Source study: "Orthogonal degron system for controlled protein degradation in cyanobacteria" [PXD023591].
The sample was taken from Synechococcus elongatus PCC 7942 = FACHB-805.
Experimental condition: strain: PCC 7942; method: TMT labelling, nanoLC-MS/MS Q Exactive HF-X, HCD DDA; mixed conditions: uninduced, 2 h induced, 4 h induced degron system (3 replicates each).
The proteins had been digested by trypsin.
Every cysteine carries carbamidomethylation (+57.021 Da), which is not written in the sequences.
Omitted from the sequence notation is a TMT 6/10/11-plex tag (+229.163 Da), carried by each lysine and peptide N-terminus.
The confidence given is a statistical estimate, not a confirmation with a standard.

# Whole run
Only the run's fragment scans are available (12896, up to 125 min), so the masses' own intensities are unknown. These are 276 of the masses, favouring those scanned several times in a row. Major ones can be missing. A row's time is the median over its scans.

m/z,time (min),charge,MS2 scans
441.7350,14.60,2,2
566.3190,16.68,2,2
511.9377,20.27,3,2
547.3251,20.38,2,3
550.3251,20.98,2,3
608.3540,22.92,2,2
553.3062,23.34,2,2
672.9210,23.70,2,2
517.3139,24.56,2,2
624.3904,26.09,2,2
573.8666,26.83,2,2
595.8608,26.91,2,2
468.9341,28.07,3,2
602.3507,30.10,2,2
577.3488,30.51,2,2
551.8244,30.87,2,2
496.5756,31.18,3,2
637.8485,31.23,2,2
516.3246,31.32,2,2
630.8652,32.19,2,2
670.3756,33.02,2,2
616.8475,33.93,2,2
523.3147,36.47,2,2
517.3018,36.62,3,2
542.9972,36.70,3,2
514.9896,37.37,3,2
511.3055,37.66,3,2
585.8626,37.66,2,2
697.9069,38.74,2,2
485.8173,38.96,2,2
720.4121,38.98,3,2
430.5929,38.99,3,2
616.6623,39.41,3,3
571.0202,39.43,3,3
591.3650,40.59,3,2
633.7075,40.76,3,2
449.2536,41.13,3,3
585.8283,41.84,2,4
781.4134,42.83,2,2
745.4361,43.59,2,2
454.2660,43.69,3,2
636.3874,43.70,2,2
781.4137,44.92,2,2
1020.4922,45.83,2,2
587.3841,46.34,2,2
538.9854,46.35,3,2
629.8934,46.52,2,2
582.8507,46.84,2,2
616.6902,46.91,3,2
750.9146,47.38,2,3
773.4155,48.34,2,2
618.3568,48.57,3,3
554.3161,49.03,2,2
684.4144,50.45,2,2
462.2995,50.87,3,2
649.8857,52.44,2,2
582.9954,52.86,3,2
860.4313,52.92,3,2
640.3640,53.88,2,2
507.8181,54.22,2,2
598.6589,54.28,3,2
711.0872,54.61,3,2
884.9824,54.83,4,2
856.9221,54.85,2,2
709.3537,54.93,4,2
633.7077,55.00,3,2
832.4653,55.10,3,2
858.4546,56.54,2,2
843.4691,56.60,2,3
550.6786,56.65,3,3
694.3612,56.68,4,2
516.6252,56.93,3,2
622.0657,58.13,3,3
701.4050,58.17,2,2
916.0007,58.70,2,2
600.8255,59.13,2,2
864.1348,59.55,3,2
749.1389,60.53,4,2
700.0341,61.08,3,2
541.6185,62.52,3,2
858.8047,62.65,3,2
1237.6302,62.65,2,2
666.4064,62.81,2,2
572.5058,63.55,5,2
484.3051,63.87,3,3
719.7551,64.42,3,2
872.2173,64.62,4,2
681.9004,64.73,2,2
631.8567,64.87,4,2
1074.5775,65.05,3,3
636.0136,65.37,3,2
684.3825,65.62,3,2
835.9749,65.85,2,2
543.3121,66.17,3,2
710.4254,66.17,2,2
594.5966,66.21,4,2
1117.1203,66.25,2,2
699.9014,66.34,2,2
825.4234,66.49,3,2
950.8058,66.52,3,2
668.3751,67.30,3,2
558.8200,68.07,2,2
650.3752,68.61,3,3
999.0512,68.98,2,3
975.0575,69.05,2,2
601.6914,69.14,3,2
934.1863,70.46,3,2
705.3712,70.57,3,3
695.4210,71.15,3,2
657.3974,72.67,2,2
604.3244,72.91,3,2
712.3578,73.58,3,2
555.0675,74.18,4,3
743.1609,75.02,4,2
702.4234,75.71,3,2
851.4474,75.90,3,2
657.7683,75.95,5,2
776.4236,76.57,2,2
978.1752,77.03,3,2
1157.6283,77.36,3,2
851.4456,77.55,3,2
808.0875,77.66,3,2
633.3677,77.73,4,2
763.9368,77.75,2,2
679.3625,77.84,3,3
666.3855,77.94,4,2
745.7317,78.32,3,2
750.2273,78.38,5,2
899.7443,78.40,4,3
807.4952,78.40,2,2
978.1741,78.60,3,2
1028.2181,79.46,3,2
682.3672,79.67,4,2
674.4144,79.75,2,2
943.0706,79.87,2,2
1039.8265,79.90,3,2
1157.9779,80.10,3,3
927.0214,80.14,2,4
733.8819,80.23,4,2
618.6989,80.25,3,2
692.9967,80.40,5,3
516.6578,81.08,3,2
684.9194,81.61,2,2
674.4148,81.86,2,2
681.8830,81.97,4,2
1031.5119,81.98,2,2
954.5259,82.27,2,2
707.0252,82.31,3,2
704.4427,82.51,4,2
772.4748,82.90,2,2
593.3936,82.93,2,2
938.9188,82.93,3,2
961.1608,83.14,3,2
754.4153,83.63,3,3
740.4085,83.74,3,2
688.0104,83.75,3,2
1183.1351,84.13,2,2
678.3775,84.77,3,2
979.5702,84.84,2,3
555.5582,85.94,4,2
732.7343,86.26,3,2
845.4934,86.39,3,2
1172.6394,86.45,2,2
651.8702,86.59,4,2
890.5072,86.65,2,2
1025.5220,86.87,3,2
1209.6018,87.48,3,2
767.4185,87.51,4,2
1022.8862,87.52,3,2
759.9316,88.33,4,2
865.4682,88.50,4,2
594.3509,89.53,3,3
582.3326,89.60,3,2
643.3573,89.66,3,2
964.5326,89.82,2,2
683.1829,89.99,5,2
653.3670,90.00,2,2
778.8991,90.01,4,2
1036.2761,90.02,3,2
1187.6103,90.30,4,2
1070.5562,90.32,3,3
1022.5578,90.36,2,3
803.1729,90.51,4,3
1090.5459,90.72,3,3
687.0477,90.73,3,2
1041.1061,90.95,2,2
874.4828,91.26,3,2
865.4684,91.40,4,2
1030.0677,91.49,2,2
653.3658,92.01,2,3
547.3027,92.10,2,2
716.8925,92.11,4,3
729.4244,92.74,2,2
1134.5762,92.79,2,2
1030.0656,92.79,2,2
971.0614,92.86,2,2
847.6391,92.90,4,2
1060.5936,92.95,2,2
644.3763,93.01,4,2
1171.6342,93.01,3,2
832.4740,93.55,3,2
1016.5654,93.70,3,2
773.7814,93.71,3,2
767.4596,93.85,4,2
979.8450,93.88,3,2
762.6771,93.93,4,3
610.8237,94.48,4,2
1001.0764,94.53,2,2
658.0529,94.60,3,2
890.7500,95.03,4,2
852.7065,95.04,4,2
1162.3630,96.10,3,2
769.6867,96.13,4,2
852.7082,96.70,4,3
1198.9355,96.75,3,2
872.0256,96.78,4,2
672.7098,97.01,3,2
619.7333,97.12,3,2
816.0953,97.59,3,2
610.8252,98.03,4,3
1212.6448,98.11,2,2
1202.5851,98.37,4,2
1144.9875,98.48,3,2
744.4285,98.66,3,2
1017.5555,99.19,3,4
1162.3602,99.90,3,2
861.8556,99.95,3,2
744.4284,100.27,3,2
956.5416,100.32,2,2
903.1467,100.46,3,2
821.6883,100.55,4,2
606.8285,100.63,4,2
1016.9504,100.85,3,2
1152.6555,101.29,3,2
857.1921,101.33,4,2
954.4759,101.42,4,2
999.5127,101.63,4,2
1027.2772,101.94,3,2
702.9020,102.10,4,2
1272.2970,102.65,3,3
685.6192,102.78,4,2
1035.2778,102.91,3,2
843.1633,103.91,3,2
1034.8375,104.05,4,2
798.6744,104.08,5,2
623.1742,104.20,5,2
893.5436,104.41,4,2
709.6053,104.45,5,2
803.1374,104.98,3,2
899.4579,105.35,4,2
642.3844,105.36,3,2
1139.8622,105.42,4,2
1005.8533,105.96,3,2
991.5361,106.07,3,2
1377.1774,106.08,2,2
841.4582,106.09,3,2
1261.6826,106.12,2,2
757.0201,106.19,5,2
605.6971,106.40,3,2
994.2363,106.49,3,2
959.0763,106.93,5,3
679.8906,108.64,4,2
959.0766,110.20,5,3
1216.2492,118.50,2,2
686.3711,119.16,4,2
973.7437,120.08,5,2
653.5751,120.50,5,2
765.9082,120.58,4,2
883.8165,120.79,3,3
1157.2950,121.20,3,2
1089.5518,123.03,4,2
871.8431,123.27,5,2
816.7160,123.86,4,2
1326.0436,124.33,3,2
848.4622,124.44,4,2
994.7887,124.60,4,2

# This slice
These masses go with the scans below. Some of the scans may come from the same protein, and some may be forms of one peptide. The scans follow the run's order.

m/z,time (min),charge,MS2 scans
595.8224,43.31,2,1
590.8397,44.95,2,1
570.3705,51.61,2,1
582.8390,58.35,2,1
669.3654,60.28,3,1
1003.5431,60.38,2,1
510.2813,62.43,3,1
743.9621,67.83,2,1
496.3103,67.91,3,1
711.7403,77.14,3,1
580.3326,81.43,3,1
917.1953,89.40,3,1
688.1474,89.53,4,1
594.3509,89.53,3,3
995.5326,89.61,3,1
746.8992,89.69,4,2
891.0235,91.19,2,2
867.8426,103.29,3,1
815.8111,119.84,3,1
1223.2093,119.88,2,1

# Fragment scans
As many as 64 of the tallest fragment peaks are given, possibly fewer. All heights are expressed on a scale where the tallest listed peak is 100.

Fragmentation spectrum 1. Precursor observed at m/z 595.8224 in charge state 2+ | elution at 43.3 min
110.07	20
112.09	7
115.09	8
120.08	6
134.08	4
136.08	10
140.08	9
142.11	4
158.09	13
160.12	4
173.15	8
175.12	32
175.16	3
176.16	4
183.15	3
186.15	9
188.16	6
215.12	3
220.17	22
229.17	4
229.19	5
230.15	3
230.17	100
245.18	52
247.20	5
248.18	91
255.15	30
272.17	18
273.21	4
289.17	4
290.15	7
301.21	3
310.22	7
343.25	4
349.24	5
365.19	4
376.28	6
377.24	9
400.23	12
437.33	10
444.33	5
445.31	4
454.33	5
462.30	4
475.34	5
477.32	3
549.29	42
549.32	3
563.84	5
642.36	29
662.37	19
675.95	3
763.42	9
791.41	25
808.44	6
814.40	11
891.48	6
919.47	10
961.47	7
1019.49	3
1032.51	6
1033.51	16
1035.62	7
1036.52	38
First choice: FGDLEQPR
Chance of being right: 99%
Source protein: Phosphoribosylformylglycinamidine synthase subunit PurL (purL, Q55041)
Ion assignments: y1 (175.12), y2 (272.17), y3 (400.23), y5 (642.36), y7 (814.40), b1 (377.24), b3 (549.29), b4 (662.37), b5 (791.41), b6 (919.47), y1-NH3 (158.09), y2-NH3 (255.15), a1 (349.24), a5 (763.42), a6 (891.48), immonium R-NH3 (112.09), immonium F (120.08), whole tag (230.17)

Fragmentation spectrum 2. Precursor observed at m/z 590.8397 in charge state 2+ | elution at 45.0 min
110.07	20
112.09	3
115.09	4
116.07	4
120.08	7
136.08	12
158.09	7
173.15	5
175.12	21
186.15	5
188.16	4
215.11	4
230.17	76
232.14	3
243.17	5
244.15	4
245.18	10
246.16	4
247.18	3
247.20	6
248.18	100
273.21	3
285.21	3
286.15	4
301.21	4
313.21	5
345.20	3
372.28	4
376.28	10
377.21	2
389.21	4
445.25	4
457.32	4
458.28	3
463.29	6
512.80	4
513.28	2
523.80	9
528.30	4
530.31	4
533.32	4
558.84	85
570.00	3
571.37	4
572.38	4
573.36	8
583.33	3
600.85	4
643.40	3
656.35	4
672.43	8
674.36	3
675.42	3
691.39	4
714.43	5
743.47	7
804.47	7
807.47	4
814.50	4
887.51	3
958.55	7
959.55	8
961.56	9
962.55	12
First choice: M(ox)LFVAAAGR
Chance of being right: 90%
Source protein: Phosphoribosylformylglycinamidine synthase subunit PurL (purL, Q55041)
Ion assignments: y1 (175.12), y2 (232.14), y5 (445.25), y7 (691.39), y8 (804.47), b1 (377.21), b5 (807.47), y1-NH3 (158.09), y2-NH3 (215.11), y3-NH3 (286.15), y7-NH3 (674.36), b3-CH4SO (573.36), b4-CH4SO (672.43), b5-CH4SO (743.47), b6-CH4SO (814.50), prec-CH4SO++ (558.84), immonium R-NH3 (112.09), immonium F (120.08), whole tag (230.17)

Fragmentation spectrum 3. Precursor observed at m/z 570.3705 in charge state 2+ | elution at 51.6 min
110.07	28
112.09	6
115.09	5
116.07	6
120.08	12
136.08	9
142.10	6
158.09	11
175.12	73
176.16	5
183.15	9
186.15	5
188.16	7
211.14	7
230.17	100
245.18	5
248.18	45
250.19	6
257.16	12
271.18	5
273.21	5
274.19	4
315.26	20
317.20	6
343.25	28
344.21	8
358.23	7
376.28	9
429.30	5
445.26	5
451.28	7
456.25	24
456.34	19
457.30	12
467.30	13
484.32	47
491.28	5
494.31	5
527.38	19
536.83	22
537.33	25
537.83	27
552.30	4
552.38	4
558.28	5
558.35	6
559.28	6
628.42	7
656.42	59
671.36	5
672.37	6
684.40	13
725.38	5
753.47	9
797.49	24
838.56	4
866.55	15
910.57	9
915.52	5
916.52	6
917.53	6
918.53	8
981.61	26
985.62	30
First choice: IIAEPIVR
Chance of being right: 99%
Source protein: Phosphoribosylformylglycinamidine synthase subunit PurL (purL, Q55041)
Ion assignments: y1 (175.12), y2 (274.19), y4 (484.32), y6 (684.40), y7 (797.49), b1 (343.25), b2 (456.34), b3 (527.38), b4 (656.42), b5 (753.47), b6 (866.55), y1-NH3 (158.09), y2-NH3 (257.16), y4-NH3 (467.30), a1 (315.26), a4 (628.42), a6 (838.56), immonium R-NH3 (112.09), whole tag (230.17)

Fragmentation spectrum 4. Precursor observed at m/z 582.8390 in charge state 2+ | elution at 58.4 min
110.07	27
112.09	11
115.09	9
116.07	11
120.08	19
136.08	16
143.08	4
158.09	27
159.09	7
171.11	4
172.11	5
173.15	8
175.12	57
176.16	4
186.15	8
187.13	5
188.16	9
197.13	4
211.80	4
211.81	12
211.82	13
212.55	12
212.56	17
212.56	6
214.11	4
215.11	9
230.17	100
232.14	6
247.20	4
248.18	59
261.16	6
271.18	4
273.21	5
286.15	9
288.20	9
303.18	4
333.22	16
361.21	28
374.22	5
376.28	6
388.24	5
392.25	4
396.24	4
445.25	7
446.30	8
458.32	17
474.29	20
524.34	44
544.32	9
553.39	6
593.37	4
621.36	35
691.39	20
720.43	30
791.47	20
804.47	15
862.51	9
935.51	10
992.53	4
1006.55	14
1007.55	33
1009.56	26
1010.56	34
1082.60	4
Against scan 2, the neutral mass is about 16.00 Da lighter. Recurring here: that scan's y1, y2, y5, y7 and y8. Shifted by that mass: that scan's b1 to 361.21, b5 to 791.47.
First choice: MLFVAAAGR
Chance of being right: 99%
Source protein: Phosphoribosylformylglycinamidine synthase subunit PurL (purL, Q55041)
Ion assignments: y1 (175.12), y2 (232.14), y3 (303.18), y4 (374.22), y5 (445.25), y6 (544.32), y7 (691.39), y8 (804.47), b1 (361.21), b2 (474.29), b3 (621.36), b4 (720.43), b5 (791.47), b6 (862.51), y1-NH3 (158.09), y2-NH3 (215.11), y3-NH3 (286.15), a1 (333.22), a2 (446.30), a3 (593.37), immonium R-NH3 (112.09), immonium F (120.08), whole tag (230.17)

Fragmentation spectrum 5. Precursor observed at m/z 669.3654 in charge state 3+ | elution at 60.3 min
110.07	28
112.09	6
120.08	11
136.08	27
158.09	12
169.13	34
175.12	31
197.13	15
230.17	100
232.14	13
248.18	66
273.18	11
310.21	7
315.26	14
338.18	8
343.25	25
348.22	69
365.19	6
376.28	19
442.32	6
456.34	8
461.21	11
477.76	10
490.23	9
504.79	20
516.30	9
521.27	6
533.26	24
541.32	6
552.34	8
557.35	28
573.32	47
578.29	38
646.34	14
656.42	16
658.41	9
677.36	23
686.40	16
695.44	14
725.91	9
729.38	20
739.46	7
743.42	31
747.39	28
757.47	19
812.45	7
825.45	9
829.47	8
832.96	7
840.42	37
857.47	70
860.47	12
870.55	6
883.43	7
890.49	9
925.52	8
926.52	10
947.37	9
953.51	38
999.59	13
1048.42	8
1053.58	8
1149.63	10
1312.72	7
First choice: AGASGIGNPVLYVGSTTGR
Chance of being right: 99%
Source protein: Phosphoribosylformylglycinamidine synthase subunit PurL (purL, Q55041)
Ion assignments: y1 (175.12), y2 (232.14), y5 (521.27), y6 (578.29), y7 (677.36), y8 (840.42), y9 (953.51), y11 (1149.63), b4 (516.30), b5 (573.32), b6 (686.40), b7 (743.42), b8 (857.47), b10 (1053.58), y1-NH3 (158.09), b12-NH3 (1312.72), a6 (658.41), a8 (829.47), internal PVL (310.21), immonium R-NH3 (112.09), immonium Y (136.08), whole tag (230.17)
Another precursor seems to contribute: LVDVTLETPDYRK/3 at m/z 669.72, with y1 (376.28), b2 (442.32), b3 (557.35), b4 (656.42), y3 (695.44), b5 (757.47), b6 (870.55), b7 (999.59)

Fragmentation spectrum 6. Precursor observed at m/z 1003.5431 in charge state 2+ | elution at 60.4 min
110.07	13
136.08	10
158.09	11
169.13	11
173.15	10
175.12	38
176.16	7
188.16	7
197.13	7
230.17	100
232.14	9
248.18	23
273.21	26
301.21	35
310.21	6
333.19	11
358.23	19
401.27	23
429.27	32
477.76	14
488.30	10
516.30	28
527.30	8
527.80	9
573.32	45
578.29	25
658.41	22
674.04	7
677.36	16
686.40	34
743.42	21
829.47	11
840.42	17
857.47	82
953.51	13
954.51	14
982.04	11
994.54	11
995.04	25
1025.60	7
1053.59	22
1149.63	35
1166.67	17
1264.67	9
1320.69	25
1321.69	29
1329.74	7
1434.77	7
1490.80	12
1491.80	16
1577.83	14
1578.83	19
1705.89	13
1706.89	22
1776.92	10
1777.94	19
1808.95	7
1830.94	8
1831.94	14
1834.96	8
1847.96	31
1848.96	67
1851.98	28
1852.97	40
The same neutral mass as scan 5, at another charge and at about the same time. Recurring here: scan 5's b10, y1, y2, y6, y7, y8, y9 and y11.
First choice: AGASGIGNPVLYVGSTTGR
Chance of being right: 99%
Source protein: Phosphoribosylformylglycinamidine synthase subunit PurL (purL, Q55041)
Ion assignments: y1 (175.12), y2 (232.14), y3 (333.19), y6 (578.29), y7 (677.36), y8 (840.42), y9 (953.51), y11 (1149.63), y13 (1320.69), y15 (1490.80), y16 (1577.83), y18 (1705.89), b1 (301.21), b2 (358.23), b3 (429.27), b4 (516.30), b5 (573.32), b6 (686.40), b7 (743.42), b8 (857.47), b9 (954.51), b10 (1053.59), b11 (1166.67), b12 (1329.74), y1-NH3 (158.09), a1 (273.21), a3 (401.27), a4 (488.30), a6 (658.41), a8 (829.47), a10 (1025.60), prec-H2O++ (994.54), prec-NH3++ (995.04), internal PV-CO (169.13), internal PV (197.13), internal PVL (310.21), immonium Y (136.08), whole tag (230.17), y13 isotope (1321.69), y15 isotope (1491.80), y16 isotope (1578.83), y18 isotope (1706.89)

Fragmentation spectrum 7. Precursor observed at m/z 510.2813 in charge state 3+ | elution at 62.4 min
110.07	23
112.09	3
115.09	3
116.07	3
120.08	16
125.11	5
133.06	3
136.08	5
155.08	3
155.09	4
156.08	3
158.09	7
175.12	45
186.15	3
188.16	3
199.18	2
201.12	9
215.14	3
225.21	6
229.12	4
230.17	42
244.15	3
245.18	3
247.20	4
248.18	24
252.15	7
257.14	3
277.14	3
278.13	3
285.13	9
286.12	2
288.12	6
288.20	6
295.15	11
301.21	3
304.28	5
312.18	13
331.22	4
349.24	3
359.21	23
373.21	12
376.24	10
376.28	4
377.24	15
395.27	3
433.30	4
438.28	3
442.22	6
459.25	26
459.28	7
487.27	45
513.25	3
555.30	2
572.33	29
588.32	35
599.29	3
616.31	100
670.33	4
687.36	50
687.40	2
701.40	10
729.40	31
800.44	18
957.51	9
First choice: EQELIDIFHR
Chance of being right: 99%
Source protein: Phosphoribosylformylglycinamidine synthase subunit PurL (purL, Q55041)
Ion assignments: y1 (175.12), y2 (312.18), y3 (459.25), y4 (572.33), y5 (687.36), y6 (800.44), b1 (359.21), b2 (487.27), b3 (616.31), b4 (729.40), b6 (957.51), y1-NH3 (158.09), y2-NH3 (295.15), y3-NH3 (442.22), y4-NH3 (555.30), y5-NH3 (670.33), b3-NH3 (599.29), a1 (331.22), a2 (459.28), a3 (588.32), a4 (701.40), internal ID-CO (201.12), internal ID (229.12), internal FH-CO (257.14), internal FH (285.13), internal DIFH (513.25), immonium H (110.07), immonium R-NH3 (112.09), immonium F (120.08), whole tag (230.17)

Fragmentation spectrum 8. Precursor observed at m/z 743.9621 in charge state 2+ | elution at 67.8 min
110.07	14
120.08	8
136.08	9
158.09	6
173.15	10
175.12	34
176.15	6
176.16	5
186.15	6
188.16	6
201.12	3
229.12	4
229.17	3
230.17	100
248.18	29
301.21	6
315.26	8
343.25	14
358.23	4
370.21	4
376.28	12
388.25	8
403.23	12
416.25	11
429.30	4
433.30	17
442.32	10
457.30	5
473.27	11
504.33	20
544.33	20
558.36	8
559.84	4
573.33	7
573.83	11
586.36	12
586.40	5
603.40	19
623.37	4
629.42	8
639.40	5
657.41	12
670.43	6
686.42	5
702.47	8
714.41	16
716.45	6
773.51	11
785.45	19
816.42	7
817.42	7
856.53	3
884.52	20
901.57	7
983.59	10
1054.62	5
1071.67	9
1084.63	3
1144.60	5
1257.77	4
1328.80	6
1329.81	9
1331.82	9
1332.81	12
First choice: WGLQAVVAGK
Chance of being right: 99%
Source protein: Phosphoribosylformylglycinamidine synthase subunit PurL (purL, Q55041)
Ion assignments: y1 (376.28), y2 (433.30), y3 (504.33), y4 (603.40), y5 (702.47), y6 (773.51), y7 (901.57), y9 (1071.67), b1 (416.25), b2 (473.27), b3 (586.36), b4 (714.41), b5 (785.45), b6 (884.52), b7 (983.59), b8 (1054.62), a1 (388.25), a3 (558.36), a4 (686.42), a6 (856.53), internal GLQA (370.21), whole tag (230.17)

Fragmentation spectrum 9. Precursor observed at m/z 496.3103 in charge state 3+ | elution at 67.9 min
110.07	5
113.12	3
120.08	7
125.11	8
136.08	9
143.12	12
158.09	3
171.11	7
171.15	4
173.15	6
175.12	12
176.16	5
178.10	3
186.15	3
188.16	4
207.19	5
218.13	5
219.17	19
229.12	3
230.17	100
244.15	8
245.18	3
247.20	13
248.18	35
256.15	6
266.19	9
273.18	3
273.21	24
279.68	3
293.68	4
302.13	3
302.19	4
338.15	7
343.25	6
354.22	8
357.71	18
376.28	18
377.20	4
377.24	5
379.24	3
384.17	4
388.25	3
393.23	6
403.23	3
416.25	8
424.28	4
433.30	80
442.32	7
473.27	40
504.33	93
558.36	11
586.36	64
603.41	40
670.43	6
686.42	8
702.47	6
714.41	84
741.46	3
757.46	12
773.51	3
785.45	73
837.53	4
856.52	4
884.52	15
The same neutral mass as scan 8, at another charge and at about the same time. Shared peaks include scan 8's b5, b6, y1, y2, y3, y4, y5 and y6.
First choice: WGLQAVVAGK
Chance of being right: 99%
Source protein: Phosphoribosylformylglycinamidine synthase subunit PurL (purL, Q55041)
Ion assignments: y1 (376.28), y2 (433.30), y3 (504.33), y4 (603.41), y5 (702.47), y6 (773.51), b1 (416.25), b2 (473.27), b3 (586.36), b4 (714.41), b5 (785.45), b6 (884.52), a1 (388.25), a3 (558.36), a4 (686.42), a5 (757.46), a6 (856.52), internal GL-CO (143.12), internal GL (171.11), whole tag (230.17)

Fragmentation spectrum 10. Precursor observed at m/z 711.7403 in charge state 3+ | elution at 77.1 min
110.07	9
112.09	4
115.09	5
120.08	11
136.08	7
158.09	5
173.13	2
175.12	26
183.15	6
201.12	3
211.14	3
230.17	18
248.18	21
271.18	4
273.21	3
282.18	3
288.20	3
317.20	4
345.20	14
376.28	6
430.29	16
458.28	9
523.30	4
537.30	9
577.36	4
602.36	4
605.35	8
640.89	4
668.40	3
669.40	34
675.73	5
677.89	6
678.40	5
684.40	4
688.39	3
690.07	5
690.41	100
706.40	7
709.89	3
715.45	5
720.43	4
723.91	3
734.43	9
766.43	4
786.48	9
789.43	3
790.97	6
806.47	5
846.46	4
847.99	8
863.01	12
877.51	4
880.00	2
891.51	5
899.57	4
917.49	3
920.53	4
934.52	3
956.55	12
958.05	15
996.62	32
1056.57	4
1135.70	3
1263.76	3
First choice: DIFTM(ox)GARPIAILNSLR
Chance of being right: 99%
Source protein: Phosphoribosylformylglycinamidine synthase subunit PurL (purL, Q55041)
Ion assignments: y1 (175.12), y2 (288.20), y5 (602.36), y6 (715.45), y7 (786.48), y8 (899.57), y9 (996.62), y12++ (640.89), b1 (345.20), b2 (458.28), b3 (605.35), b4 (706.40), b11++ (709.89), b12++ (766.43), b14++ (880.00), y1-NH3 (158.09), y2-NH3 (271.18), y10-NH3 (1135.70), y12-NH3 (1263.76), b4-H2O (688.39), b5-CH4SO (789.43), b6-CH4SO (846.46), b7-CH4SO (917.49), a1 (317.20), a2 (430.29), a3 (577.36), a4 (678.40), prec-CH4SO+++ (690.41), internal PIA (282.18), immonium R-NH3 (112.09), immonium F (120.08), whole tag (230.17)

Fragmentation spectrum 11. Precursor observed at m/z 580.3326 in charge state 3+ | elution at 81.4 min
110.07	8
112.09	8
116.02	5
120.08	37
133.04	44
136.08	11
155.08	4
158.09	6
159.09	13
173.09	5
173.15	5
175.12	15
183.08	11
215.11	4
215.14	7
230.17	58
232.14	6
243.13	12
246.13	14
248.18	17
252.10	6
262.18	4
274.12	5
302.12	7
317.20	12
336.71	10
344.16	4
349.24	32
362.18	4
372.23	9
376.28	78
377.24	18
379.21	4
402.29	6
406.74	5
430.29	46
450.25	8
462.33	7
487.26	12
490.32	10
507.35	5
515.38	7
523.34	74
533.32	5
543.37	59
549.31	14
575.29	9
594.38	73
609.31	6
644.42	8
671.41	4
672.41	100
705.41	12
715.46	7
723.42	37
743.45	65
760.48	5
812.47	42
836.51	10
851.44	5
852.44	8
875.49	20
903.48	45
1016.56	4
First choice: SLIEACLEAFK
Chance of being right: 99%
Source protein: Phosphoribosylformylglycinamidine synthase subunit PurL (purL, Q55041)
Ion assignments: y1 (376.28), y2 (523.34), y2++ (262.18), y3 (594.38), y4 (723.42), y5 (836.51), b1 (317.20), b2 (430.29), b3 (543.37), b4 (672.41), b5 (743.45), b6 (903.48), b7 (1016.56), y4-H2O (705.41), a2 (402.29), a3 (515.38), a4 (644.42), a5 (715.46), a6 (875.49), internal IE-CO (215.14), internal IE (243.13), internal CL-CO (246.13), internal CL (274.12), immonium F (120.08), immonium C(cam) (133.04), whole tag (230.17)

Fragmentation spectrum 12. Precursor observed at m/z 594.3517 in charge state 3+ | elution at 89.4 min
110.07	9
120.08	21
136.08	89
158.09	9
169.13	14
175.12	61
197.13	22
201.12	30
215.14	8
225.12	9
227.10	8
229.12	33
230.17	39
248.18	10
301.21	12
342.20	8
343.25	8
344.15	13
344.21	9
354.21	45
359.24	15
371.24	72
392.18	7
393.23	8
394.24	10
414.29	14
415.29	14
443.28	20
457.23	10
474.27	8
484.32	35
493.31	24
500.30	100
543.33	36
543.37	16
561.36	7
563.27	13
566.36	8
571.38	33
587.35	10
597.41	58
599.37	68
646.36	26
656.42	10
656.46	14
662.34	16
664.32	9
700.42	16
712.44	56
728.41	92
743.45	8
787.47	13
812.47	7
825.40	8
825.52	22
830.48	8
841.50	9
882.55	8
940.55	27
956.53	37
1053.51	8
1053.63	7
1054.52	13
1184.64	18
First choice: GGVGVELDLDLIPVR
Chance of being right: 99%
Source protein: Phosphoribosylformylglycinamidine synthase subunit PurL (purL, Q55041)
Ion assignments: y1 (175.12), y3 (371.24), y4 (484.32), y5 (597.41), y6 (712.44), y7 (825.52), y8 (940.55), y9 (1053.63), b2 (344.21), b3 (443.28), b4 (500.30), b5 (599.37), b6 (728.41), b7 (841.50), b8 (956.53), b10 (1184.64), y1-NH3 (158.09), y3-NH3 (354.21), a3 (415.29), a5 (571.38), a6 (700.42), internal PV-CO (169.13), internal PV (197.13), internal VE-CO (201.12), internal VE (229.12), internal VEL (342.20), internal DLD (344.15), internal VELD (457.23), whole tag (230.17)
Another precursor seems to contribute: EM(ox)GVYLDYISSGLS/3 at m/z 593.63, with b3 (563.27), b4 (662.34), b5 (825.40), b7 (1053.51)

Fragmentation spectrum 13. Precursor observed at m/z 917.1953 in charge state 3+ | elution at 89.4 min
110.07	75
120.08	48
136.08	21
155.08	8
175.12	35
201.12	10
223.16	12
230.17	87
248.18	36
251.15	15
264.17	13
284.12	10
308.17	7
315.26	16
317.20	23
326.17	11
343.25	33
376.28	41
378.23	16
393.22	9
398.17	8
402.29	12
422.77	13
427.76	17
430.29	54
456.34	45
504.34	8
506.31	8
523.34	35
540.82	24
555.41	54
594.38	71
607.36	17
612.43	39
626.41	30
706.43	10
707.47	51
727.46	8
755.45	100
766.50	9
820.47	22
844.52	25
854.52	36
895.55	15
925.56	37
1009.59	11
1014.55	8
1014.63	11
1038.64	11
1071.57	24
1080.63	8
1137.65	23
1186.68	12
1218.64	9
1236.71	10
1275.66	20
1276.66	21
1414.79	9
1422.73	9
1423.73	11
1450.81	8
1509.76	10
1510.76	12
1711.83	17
First choice: ILVGPGENAGVVDLGDGLHLAFK
Chance of being right: 99%
Source protein: Phosphoribosylformylglycinamidine synthase subunit PurL (purL, Q55041)
Ion assignments: y1 (376.28), y2 (523.34), y3 (594.38), y4 (707.47), y5 (844.52), y5++ (422.77), y7 (1014.63), y9 (1186.68), y11 (1414.79), b1 (343.25), b2 (456.34), b3 (555.41), b4 (612.43), b6 (766.50), b7 (895.55), b8 (1009.59), b9 (1080.63), b10 (1137.65), b11 (1236.71), b13 (1450.81), a1 (315.26), internal GP (155.08), internal LH-CO (223.16), internal LH (251.15), internal PGE (284.12), internal GLH (308.17), internal PGEN (398.17), immonium H (110.07), immonium F (120.08), whole tag (230.17)
Another precursor seems to contribute: SLPVEVALSNSFGFGGHNVTLAFR/3 at m/z 916.83, with y1 (175.12), y3 (393.22), b2 (430.29), y4 (506.31), y5 (607.36), b4 (626.41), y6 (706.43), b5 (755.45), y7 (820.47), b6 (854.52), b7 (925.56), y9 (1014.55), b8 (1038.64), y10 (1071.57), y11 (1218.64), y12 (1275.66), y13 (1422.73), y14 (1509.76)

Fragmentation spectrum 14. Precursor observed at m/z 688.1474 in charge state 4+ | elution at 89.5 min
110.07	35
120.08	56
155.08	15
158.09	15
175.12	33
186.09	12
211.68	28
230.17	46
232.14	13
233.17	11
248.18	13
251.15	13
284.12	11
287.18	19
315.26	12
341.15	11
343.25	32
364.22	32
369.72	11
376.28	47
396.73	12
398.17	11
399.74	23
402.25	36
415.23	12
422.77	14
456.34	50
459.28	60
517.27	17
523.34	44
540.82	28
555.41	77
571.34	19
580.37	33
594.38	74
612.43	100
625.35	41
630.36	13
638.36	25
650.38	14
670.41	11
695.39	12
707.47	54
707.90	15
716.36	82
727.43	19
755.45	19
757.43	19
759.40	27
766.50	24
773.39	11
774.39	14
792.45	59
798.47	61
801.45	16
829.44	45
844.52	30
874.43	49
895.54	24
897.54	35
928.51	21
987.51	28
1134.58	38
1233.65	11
Same neutral mass as scan 13, at another charge and at about the same time. Shared peaks include scan 13's b6, b7, y1, y2, y3, y4, y5 and y5++.
First choice: ILVGPGENAGVVDLGDGLHLAFK
Chance of being right: 99%
Source protein: Phosphoribosylformylglycinamidine synthase subunit PurL (purL, Q55041)
Ion assignments: y1 (376.28), y2 (523.34), y3 (594.38), y4 (707.47), y5 (844.52), y5++ (422.77), y10++ (650.38), y11++ (707.90), y12++ (757.43), b1 (343.25), b2 (456.34), b3 (555.41), b4 (612.43), b6 (766.50), b7 (895.54), a1 (315.26), internal GP (155.08), internal NA-CO (158.09), internal NA (186.09), internal LH (251.15), internal PGE (284.12), internal GPGE (341.15), internal PGEN (398.17), immonium H (110.07), immonium F (120.08), whole tag (230.17)
Another precursor seems to contribute: ASAPCIVFIDEIDAVGR/3 at m/z 688.03, with y1 (175.12), y2 (232.14), y4 (402.25), b3 (459.28), y5 (517.27), y6 (630.36), b5 (716.36), y7 (759.40), b6 (829.44), y8 (874.43), b7 (928.51), y9 (987.51), y10 (1134.58), y11 (1233.65)

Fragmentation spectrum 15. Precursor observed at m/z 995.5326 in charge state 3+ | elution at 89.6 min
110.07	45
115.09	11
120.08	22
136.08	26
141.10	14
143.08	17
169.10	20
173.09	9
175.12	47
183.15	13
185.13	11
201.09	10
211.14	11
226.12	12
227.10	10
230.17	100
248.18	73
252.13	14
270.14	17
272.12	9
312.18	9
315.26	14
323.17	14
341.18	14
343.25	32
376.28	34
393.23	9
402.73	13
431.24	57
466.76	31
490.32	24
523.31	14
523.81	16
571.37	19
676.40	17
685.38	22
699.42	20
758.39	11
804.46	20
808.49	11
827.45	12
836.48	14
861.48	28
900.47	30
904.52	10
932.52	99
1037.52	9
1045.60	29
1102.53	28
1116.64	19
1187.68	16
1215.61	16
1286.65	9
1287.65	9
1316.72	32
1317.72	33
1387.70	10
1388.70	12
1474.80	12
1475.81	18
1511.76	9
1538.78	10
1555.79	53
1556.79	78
First choice: IFWQGAIAAEIPATALSDNTPIYHR
Chance of being right: 99%
Source protein: Phosphoribosylformylglycinamidine synthase subunit PurL (purL, Q55041)
Ion assignments: y1 (175.12), y2 (312.18), y5 (685.38), y7 (900.47), y9 (1102.53), y10 (1215.61), y11 (1286.65), y12 (1387.70), y14 (1555.79), b1 (343.25), b2 (490.32), b3 (676.40), b4 (804.46), b5 (861.48), b6 (932.52), b7 (1045.60), b8 (1116.64), b9 (1187.68), b10 (1316.72), a1 (315.26), a6 (904.52), internal AA-CO (115.09), internal PA-CO (141.10), internal AA (143.08), internal PA (169.10), internal AT (173.09), internal IP-CO (183.15), internal AI (185.13), internal AE (201.09), internal IP (211.14), internal PAT-H2O (252.13), internal PAT (270.14), internal AAE (272.12), internal PATA (341.18), immonium H (110.07), immonium F (120.08), immonium Y (136.08), whole tag (230.17), y11 isotope (1287.65), b10 isotope (1317.72), y12 isotope (1388.70), y14 isotope (1556.79)

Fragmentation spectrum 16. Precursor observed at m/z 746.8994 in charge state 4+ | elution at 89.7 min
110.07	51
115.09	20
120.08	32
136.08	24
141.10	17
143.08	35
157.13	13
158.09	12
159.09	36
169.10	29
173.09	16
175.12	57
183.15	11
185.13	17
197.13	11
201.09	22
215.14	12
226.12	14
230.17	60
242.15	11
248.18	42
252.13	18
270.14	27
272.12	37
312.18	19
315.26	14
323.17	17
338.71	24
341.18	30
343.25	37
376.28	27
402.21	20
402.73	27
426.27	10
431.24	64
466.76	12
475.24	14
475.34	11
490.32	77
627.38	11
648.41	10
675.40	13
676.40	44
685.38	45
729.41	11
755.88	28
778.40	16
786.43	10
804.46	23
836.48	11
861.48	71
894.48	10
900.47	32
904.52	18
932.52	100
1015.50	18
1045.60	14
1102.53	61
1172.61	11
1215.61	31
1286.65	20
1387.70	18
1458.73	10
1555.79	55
The same neutral mass as scan 15, in a different charge state and at about the same time. The peaks in common include that scan's y2, y5, y7, y9, y10, y11, y12 and y14.
First choice: IFWQGAIAAEIPATALSDNTPIYHR
Chance of being right: 99%
Source protein: Phosphoribosylformylglycinamidine synthase subunit PurL (purL, Q55041)
Ion assignments: y1 (175.12), y2 (312.18), y3 (475.24), y5 (685.38), y6 (786.43), y7 (900.47), y8 (1015.50), y9 (1102.53), y10 (1215.61), y11 (1286.65), y12 (1387.70), y13 (1458.73), y14 (1555.79), y14++ (778.40), b1 (343.25), b2 (490.32), b3 (676.40), b4 (804.46), b5 (861.48), b6 (932.52), b7 (1045.60), y1-NH3 (158.09), a1 (315.26), a3 (648.41), a6 (904.52), internal AA-CO (115.09), internal PA-CO (141.10), internal AA (143.08), internal AI-CO (157.13), internal PA (169.10), internal AT (173.09), internal AI (185.13), internal AE (201.09), internal GAI (242.15), internal PAT-H2O (252.13), internal PAT (270.14), internal AAE (272.12), internal PATA (341.18), immonium H (110.07), immonium F (120.08), immonium Y (136.08), immonium W (159.09), whole tag (230.17)

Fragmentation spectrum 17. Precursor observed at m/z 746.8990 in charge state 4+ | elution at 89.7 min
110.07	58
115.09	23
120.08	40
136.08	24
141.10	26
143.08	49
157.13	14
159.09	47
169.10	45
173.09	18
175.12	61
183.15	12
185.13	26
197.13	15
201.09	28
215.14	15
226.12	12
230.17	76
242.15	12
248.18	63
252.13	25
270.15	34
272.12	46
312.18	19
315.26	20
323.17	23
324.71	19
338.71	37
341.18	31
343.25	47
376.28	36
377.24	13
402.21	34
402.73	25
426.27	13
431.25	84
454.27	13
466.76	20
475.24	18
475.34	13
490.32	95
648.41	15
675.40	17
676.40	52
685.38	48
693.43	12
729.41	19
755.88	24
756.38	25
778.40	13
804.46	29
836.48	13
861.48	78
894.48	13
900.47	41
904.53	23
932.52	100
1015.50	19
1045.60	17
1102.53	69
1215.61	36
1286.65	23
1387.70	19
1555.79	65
Same precursor as scan 16 and at about the same time. Recurring here: that scan's y7, y8, y9, y10, y11, y12, y14 and y14++.
First choice: IFWQGAIAAEIPATALSDNTPIYHR
Chance of being right: 99%
Source protein: Phosphoribosylformylglycinamidine synthase subunit PurL (purL, Q55041)
Ion assignments: y1 (175.12), y2 (312.18), y3 (475.24), y5 (685.38), y7 (900.47), y8 (1015.50), y9 (1102.53), y10 (1215.61), y11 (1286.65), y12 (1387.70), y14 (1555.79), y14++ (778.40), b1 (343.25), b2 (490.32), b3 (676.40), b4 (804.46), b5 (861.48), b6 (932.52), b7 (1045.60), a1 (315.26), a3 (648.41), a6 (904.53), internal AA-CO (115.09), internal PA-CO (141.10), internal AA (143.08), internal AI-CO (157.13), internal PA (169.10), internal AT (173.09), internal AI (185.13), internal AE (201.09), internal GAI (242.15), internal PAT-H2O (252.13), internal PAT (270.15), internal AAE (272.12), internal PATA (341.18), internal PATAL (454.27), immonium H (110.07), immonium F (120.08), immonium Y (136.08), immonium W (159.09), whole tag (230.17)

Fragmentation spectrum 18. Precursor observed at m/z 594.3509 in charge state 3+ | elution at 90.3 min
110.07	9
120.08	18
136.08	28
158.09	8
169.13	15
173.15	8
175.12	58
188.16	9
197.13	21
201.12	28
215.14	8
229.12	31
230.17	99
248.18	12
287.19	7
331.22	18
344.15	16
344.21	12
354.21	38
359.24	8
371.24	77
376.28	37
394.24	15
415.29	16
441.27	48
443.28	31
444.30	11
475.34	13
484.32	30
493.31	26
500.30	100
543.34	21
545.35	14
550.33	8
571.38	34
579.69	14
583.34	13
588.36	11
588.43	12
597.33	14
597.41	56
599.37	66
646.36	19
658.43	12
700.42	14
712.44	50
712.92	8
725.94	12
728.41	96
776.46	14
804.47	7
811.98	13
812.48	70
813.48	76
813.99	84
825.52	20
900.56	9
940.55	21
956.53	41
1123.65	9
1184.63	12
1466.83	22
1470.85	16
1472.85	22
The same precursor as scan 12. Shared peaks include that scan's b10, y1, y3, y4, y5, y6, y7 and y8.
First choice: GGVGVELDLDLIPVR
Chance of being right: 99%
Source protein: Phosphoribosylformylglycinamidine synthase subunit PurL (purL, Q55041)
Ion assignments: y1 (175.12), y3 (371.24), y4 (484.32), y5 (597.41), y6 (712.44), y7 (825.52), y8 (940.55), b1 (287.19), b2 (344.21), b3 (443.28), b4 (500.30), b5 (599.37), b6 (728.41), b8 (956.53), b10 (1184.63), y1-NH3 (158.09), y3-NH3 (354.21), a3 (415.29), a5 (571.38), a6 (700.42), internal PV-CO (169.13), internal PV (197.13), internal VE-CO (201.12), internal VE (229.12), internal DLD (344.15), whole tag (230.17)

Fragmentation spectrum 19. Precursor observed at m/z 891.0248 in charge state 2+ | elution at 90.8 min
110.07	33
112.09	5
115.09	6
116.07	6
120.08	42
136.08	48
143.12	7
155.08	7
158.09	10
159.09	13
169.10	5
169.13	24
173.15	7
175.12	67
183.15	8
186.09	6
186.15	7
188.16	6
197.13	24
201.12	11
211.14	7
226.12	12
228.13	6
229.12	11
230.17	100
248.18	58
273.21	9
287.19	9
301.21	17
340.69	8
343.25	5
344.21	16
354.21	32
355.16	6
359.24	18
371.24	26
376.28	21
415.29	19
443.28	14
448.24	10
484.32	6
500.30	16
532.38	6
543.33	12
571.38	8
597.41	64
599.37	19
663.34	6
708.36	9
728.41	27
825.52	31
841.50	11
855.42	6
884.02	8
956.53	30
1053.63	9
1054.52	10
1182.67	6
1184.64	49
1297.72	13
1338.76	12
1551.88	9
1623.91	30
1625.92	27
Same neutral mass as scan 12, at another charge. The peaks in common include scan 12's b8, b10, y1, y3, y4, y5, y7 and y9.
First choice: GGVGVELDLDLIPVR
Chance of being right: 99%
Source protein: Phosphoribosylformylglycinamidine synthase subunit PurL (purL, Q55041)
Ion assignments: y1 (175.12), y3 (371.24), y4 (484.32), y5 (597.41), y7 (825.52), y9 (1053.63), y10 (1182.67), y12 (1338.76), b1 (287.19), b2 (344.21), b3 (443.28), b4 (500.30), b5 (599.37), b6 (728.41), b7 (841.50), b8 (956.53), b10 (1184.64), b11 (1297.72), y1-NH3 (158.09), y3-NH3 (354.21), a3 (415.29), a5 (571.38), internal PV-CO (169.13), internal IP-CO (183.15), internal PV (197.13), internal VE-CO (201.12), internal IP (211.14), internal VE (229.12), immonium R-NH3 (112.09), whole tag (230.17)

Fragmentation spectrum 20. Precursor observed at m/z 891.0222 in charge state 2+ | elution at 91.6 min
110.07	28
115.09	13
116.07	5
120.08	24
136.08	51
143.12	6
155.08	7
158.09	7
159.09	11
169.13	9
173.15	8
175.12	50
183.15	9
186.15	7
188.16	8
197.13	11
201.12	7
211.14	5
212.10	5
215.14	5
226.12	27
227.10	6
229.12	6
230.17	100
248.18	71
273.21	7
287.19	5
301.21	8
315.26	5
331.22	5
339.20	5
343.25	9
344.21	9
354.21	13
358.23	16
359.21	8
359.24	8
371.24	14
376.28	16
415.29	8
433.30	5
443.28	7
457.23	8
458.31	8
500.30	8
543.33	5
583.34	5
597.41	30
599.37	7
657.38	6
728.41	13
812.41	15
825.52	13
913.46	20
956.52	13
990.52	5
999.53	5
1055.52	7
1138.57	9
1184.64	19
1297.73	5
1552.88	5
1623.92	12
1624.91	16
Same neutral mass as scan 18, at another charge. Recurring here: scan 18's b5, b6, b8, b10, y1, y3, y5 and y7.
First choice: GGVGVELDLDLIPVR
Chance of being right: 99%
Source protein: Phosphoribosylformylglycinamidine synthase subunit PurL (purL, Q55041)
Ion assignments: y1 (175.12), y3 (371.24), y5 (597.41), y7 (825.52), b1 (287.19), b2 (344.21), b3 (443.28), b4 (500.30), b5 (599.37), b6 (728.41), b8 (956.52), b10 (1184.64), b11 (1297.73), y1-NH3 (158.09), y3-NH3 (354.21), a3 (415.29), internal VELD (457.23), whole tag (230.17)

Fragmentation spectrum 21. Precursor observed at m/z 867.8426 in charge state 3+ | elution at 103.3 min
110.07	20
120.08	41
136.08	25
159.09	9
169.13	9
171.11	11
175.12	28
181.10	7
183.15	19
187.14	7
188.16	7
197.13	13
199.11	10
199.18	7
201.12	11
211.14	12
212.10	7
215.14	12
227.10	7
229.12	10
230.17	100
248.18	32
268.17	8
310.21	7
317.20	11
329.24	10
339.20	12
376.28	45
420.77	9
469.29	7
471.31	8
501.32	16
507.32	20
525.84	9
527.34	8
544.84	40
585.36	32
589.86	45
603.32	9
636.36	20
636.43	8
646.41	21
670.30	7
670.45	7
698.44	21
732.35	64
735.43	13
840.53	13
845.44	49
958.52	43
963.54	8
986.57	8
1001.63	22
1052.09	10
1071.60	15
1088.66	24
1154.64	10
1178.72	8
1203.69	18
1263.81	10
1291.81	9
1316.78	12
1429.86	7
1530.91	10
First choice: SWNDLLLTLLDSPTIASKR
Chance of being right: 99%
Source protein: Phosphoribosylformylglycinamidine synthase subunit PurL (purL, Q55041)
Ion assignments: y1 (175.12), y7 (1001.63), y7++ (501.32), y8 (1088.66), y8++ (544.84), y9 (1203.69), y10 (1316.78), y11 (1429.86), y12 (1530.91), b1 (317.20), b4 (732.35), b5 (845.44), b6 (958.52), b7 (1071.60), b8-H2O (1154.64), immonium W (159.09), whole tag (230.17)

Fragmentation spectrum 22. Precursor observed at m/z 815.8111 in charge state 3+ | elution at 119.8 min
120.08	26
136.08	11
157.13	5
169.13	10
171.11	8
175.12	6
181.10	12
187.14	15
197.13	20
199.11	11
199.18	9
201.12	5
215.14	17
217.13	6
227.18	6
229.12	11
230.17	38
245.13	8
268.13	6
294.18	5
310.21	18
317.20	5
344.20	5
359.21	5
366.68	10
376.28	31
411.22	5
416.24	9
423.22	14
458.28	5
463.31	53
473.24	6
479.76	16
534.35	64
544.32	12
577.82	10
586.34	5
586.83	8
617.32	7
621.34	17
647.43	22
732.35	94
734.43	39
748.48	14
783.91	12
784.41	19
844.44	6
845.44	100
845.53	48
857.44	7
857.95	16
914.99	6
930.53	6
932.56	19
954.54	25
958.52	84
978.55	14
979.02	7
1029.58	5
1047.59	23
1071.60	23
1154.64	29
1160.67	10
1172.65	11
Relative to scan 21, the neutral mass is about 156.09 Da lighter. Recurring here: that scan's b1, b4, b5, b6 and b7. Moved by the same mass: that scan's y7 to 845.53 (y6 here), y8 to 932.56 (y7 here), y9 to 1047.59 (y8 here), y10 to 1160.67 (y9 here).
First choice: SWNDLLLTLLDSPTIASK
Chance of being right: 99%
Source protein: Phosphoribosylformylglycinamidine synthase subunit PurL (purL, Q55041)
Ion assignments: y1 (376.28), y2 (463.31), y3 (534.35), y4 (647.43), y5 (748.48), y6 (845.53), y7 (932.56), y8 (1047.59), y9 (1160.67), b1 (317.20), b3 (617.32), b4 (732.35), b5 (845.44), b6 (958.52), b7 (1071.60), b8 (1172.65), y8-H2O (1029.58), b8-H2O (1154.64), a6 (930.53), internal PT-CO (171.11), internal PT-H2O (181.10), internal LT-CO (187.14), internal LT-H2O (197.13), internal PT (199.11), internal LL-CO (199.18), internal DL-CO (201.12), internal LT (215.14), internal LL (227.18), internal DL (229.12), whole tag (230.17)

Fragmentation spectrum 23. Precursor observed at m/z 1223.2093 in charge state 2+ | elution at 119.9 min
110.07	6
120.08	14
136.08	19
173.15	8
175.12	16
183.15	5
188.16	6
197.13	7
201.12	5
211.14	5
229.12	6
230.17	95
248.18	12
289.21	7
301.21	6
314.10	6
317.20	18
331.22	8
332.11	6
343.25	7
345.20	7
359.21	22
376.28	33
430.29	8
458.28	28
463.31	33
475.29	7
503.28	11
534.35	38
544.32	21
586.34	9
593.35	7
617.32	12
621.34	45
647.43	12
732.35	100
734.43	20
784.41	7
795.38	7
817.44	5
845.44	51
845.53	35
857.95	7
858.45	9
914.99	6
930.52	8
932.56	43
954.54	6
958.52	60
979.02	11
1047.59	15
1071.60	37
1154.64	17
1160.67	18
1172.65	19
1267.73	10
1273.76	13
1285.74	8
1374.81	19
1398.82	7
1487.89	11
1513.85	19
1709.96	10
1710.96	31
The same neutral mass as scan 22, in a different charge state and at about the same time. The peaks in common include scan 22's y1, y2, y3, y4, y6, y7, y8 and y9.
First choice: SWNDLLLTLLDSPTIASK
Chance of being right: 99%
Source protein: Phosphoribosylformylglycinamidine synthase subunit PurL (purL, Q55041)
Ion assignments: y1 (376.28), y2 (463.31), y3 (534.35), y4 (647.43), y6 (845.53), y7 (932.56), y8 (1047.59), y9 (1160.67), y10 (1273.76), y11 (1374.81), y12 (1487.89), b1 (317.20), b2 (503.28), b3 (617.32), b4 (732.35), b5 (845.44), b6 (958.52), b7 (1071.60), b8 (1172.65), b9 (1285.74), b10 (1398.82), b11 (1513.85), b8-H2O (1154.64), b9-H2O (1267.73), a1 (289.21), a2 (475.29), a5 (817.44), a6 (930.52), internal DL-CO (201.12), internal DL (229.12), whole tag (230.17)

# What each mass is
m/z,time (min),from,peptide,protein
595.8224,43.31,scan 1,FGDLEQPR,purL
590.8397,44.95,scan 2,M(ox)LFVAAAGR,purL
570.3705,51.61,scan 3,IIAEPIVR,purL
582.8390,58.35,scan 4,MLFVAAAGR,purL
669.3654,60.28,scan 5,AGASGIGNPVLYVGSTTGR,purL
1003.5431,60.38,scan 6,AGASGIGNPVLYVGSTTGR,purL
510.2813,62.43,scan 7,EQELIDIFHR,purL
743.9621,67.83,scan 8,WGLQAVVAGK,purL
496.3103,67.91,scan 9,WGLQAVVAGK,purL
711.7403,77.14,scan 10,DIFTM(ox)GARPIAILNSLR,purL
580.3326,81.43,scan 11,SLIEACLEAFK,purL
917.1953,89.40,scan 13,ILVGPGENAGVVDLGDGLHLAFK,purL
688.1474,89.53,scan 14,ILVGPGENAGVVDLGDGLHLAFK,purL
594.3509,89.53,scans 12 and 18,GGVGVELDLDLIPVR,purL
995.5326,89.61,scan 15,IFWQGAIAAEIPATALSDNTPIYHR,purL
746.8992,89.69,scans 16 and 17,IFWQGAIAAEIPATALSDNTPIYHR,purL
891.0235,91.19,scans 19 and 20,GGVGVELDLDLIPVR,purL
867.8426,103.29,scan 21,SWNDLLLTLLDSPTIASKR,purL
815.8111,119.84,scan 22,SWNDLLLTLLDSPTIASK,purL
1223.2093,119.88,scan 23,SWNDLLLTLLDSPTIASK,purL

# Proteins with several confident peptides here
- Scans 1, 2, 3, 4, 5, 6, 7, 8, 9, 10, 11, 12, 13, 14, 15, 16, 17, 18, 19, 20, 21, 22 and 23: 13 peptides of Phosphoribosylformylglycinamidine synthase subunit PurL (purL, Q55041). These scans cover residues 70-92, 118-142, 198-216, 250-260, 286-300, 318-379 and 412-430 of its 777 residues.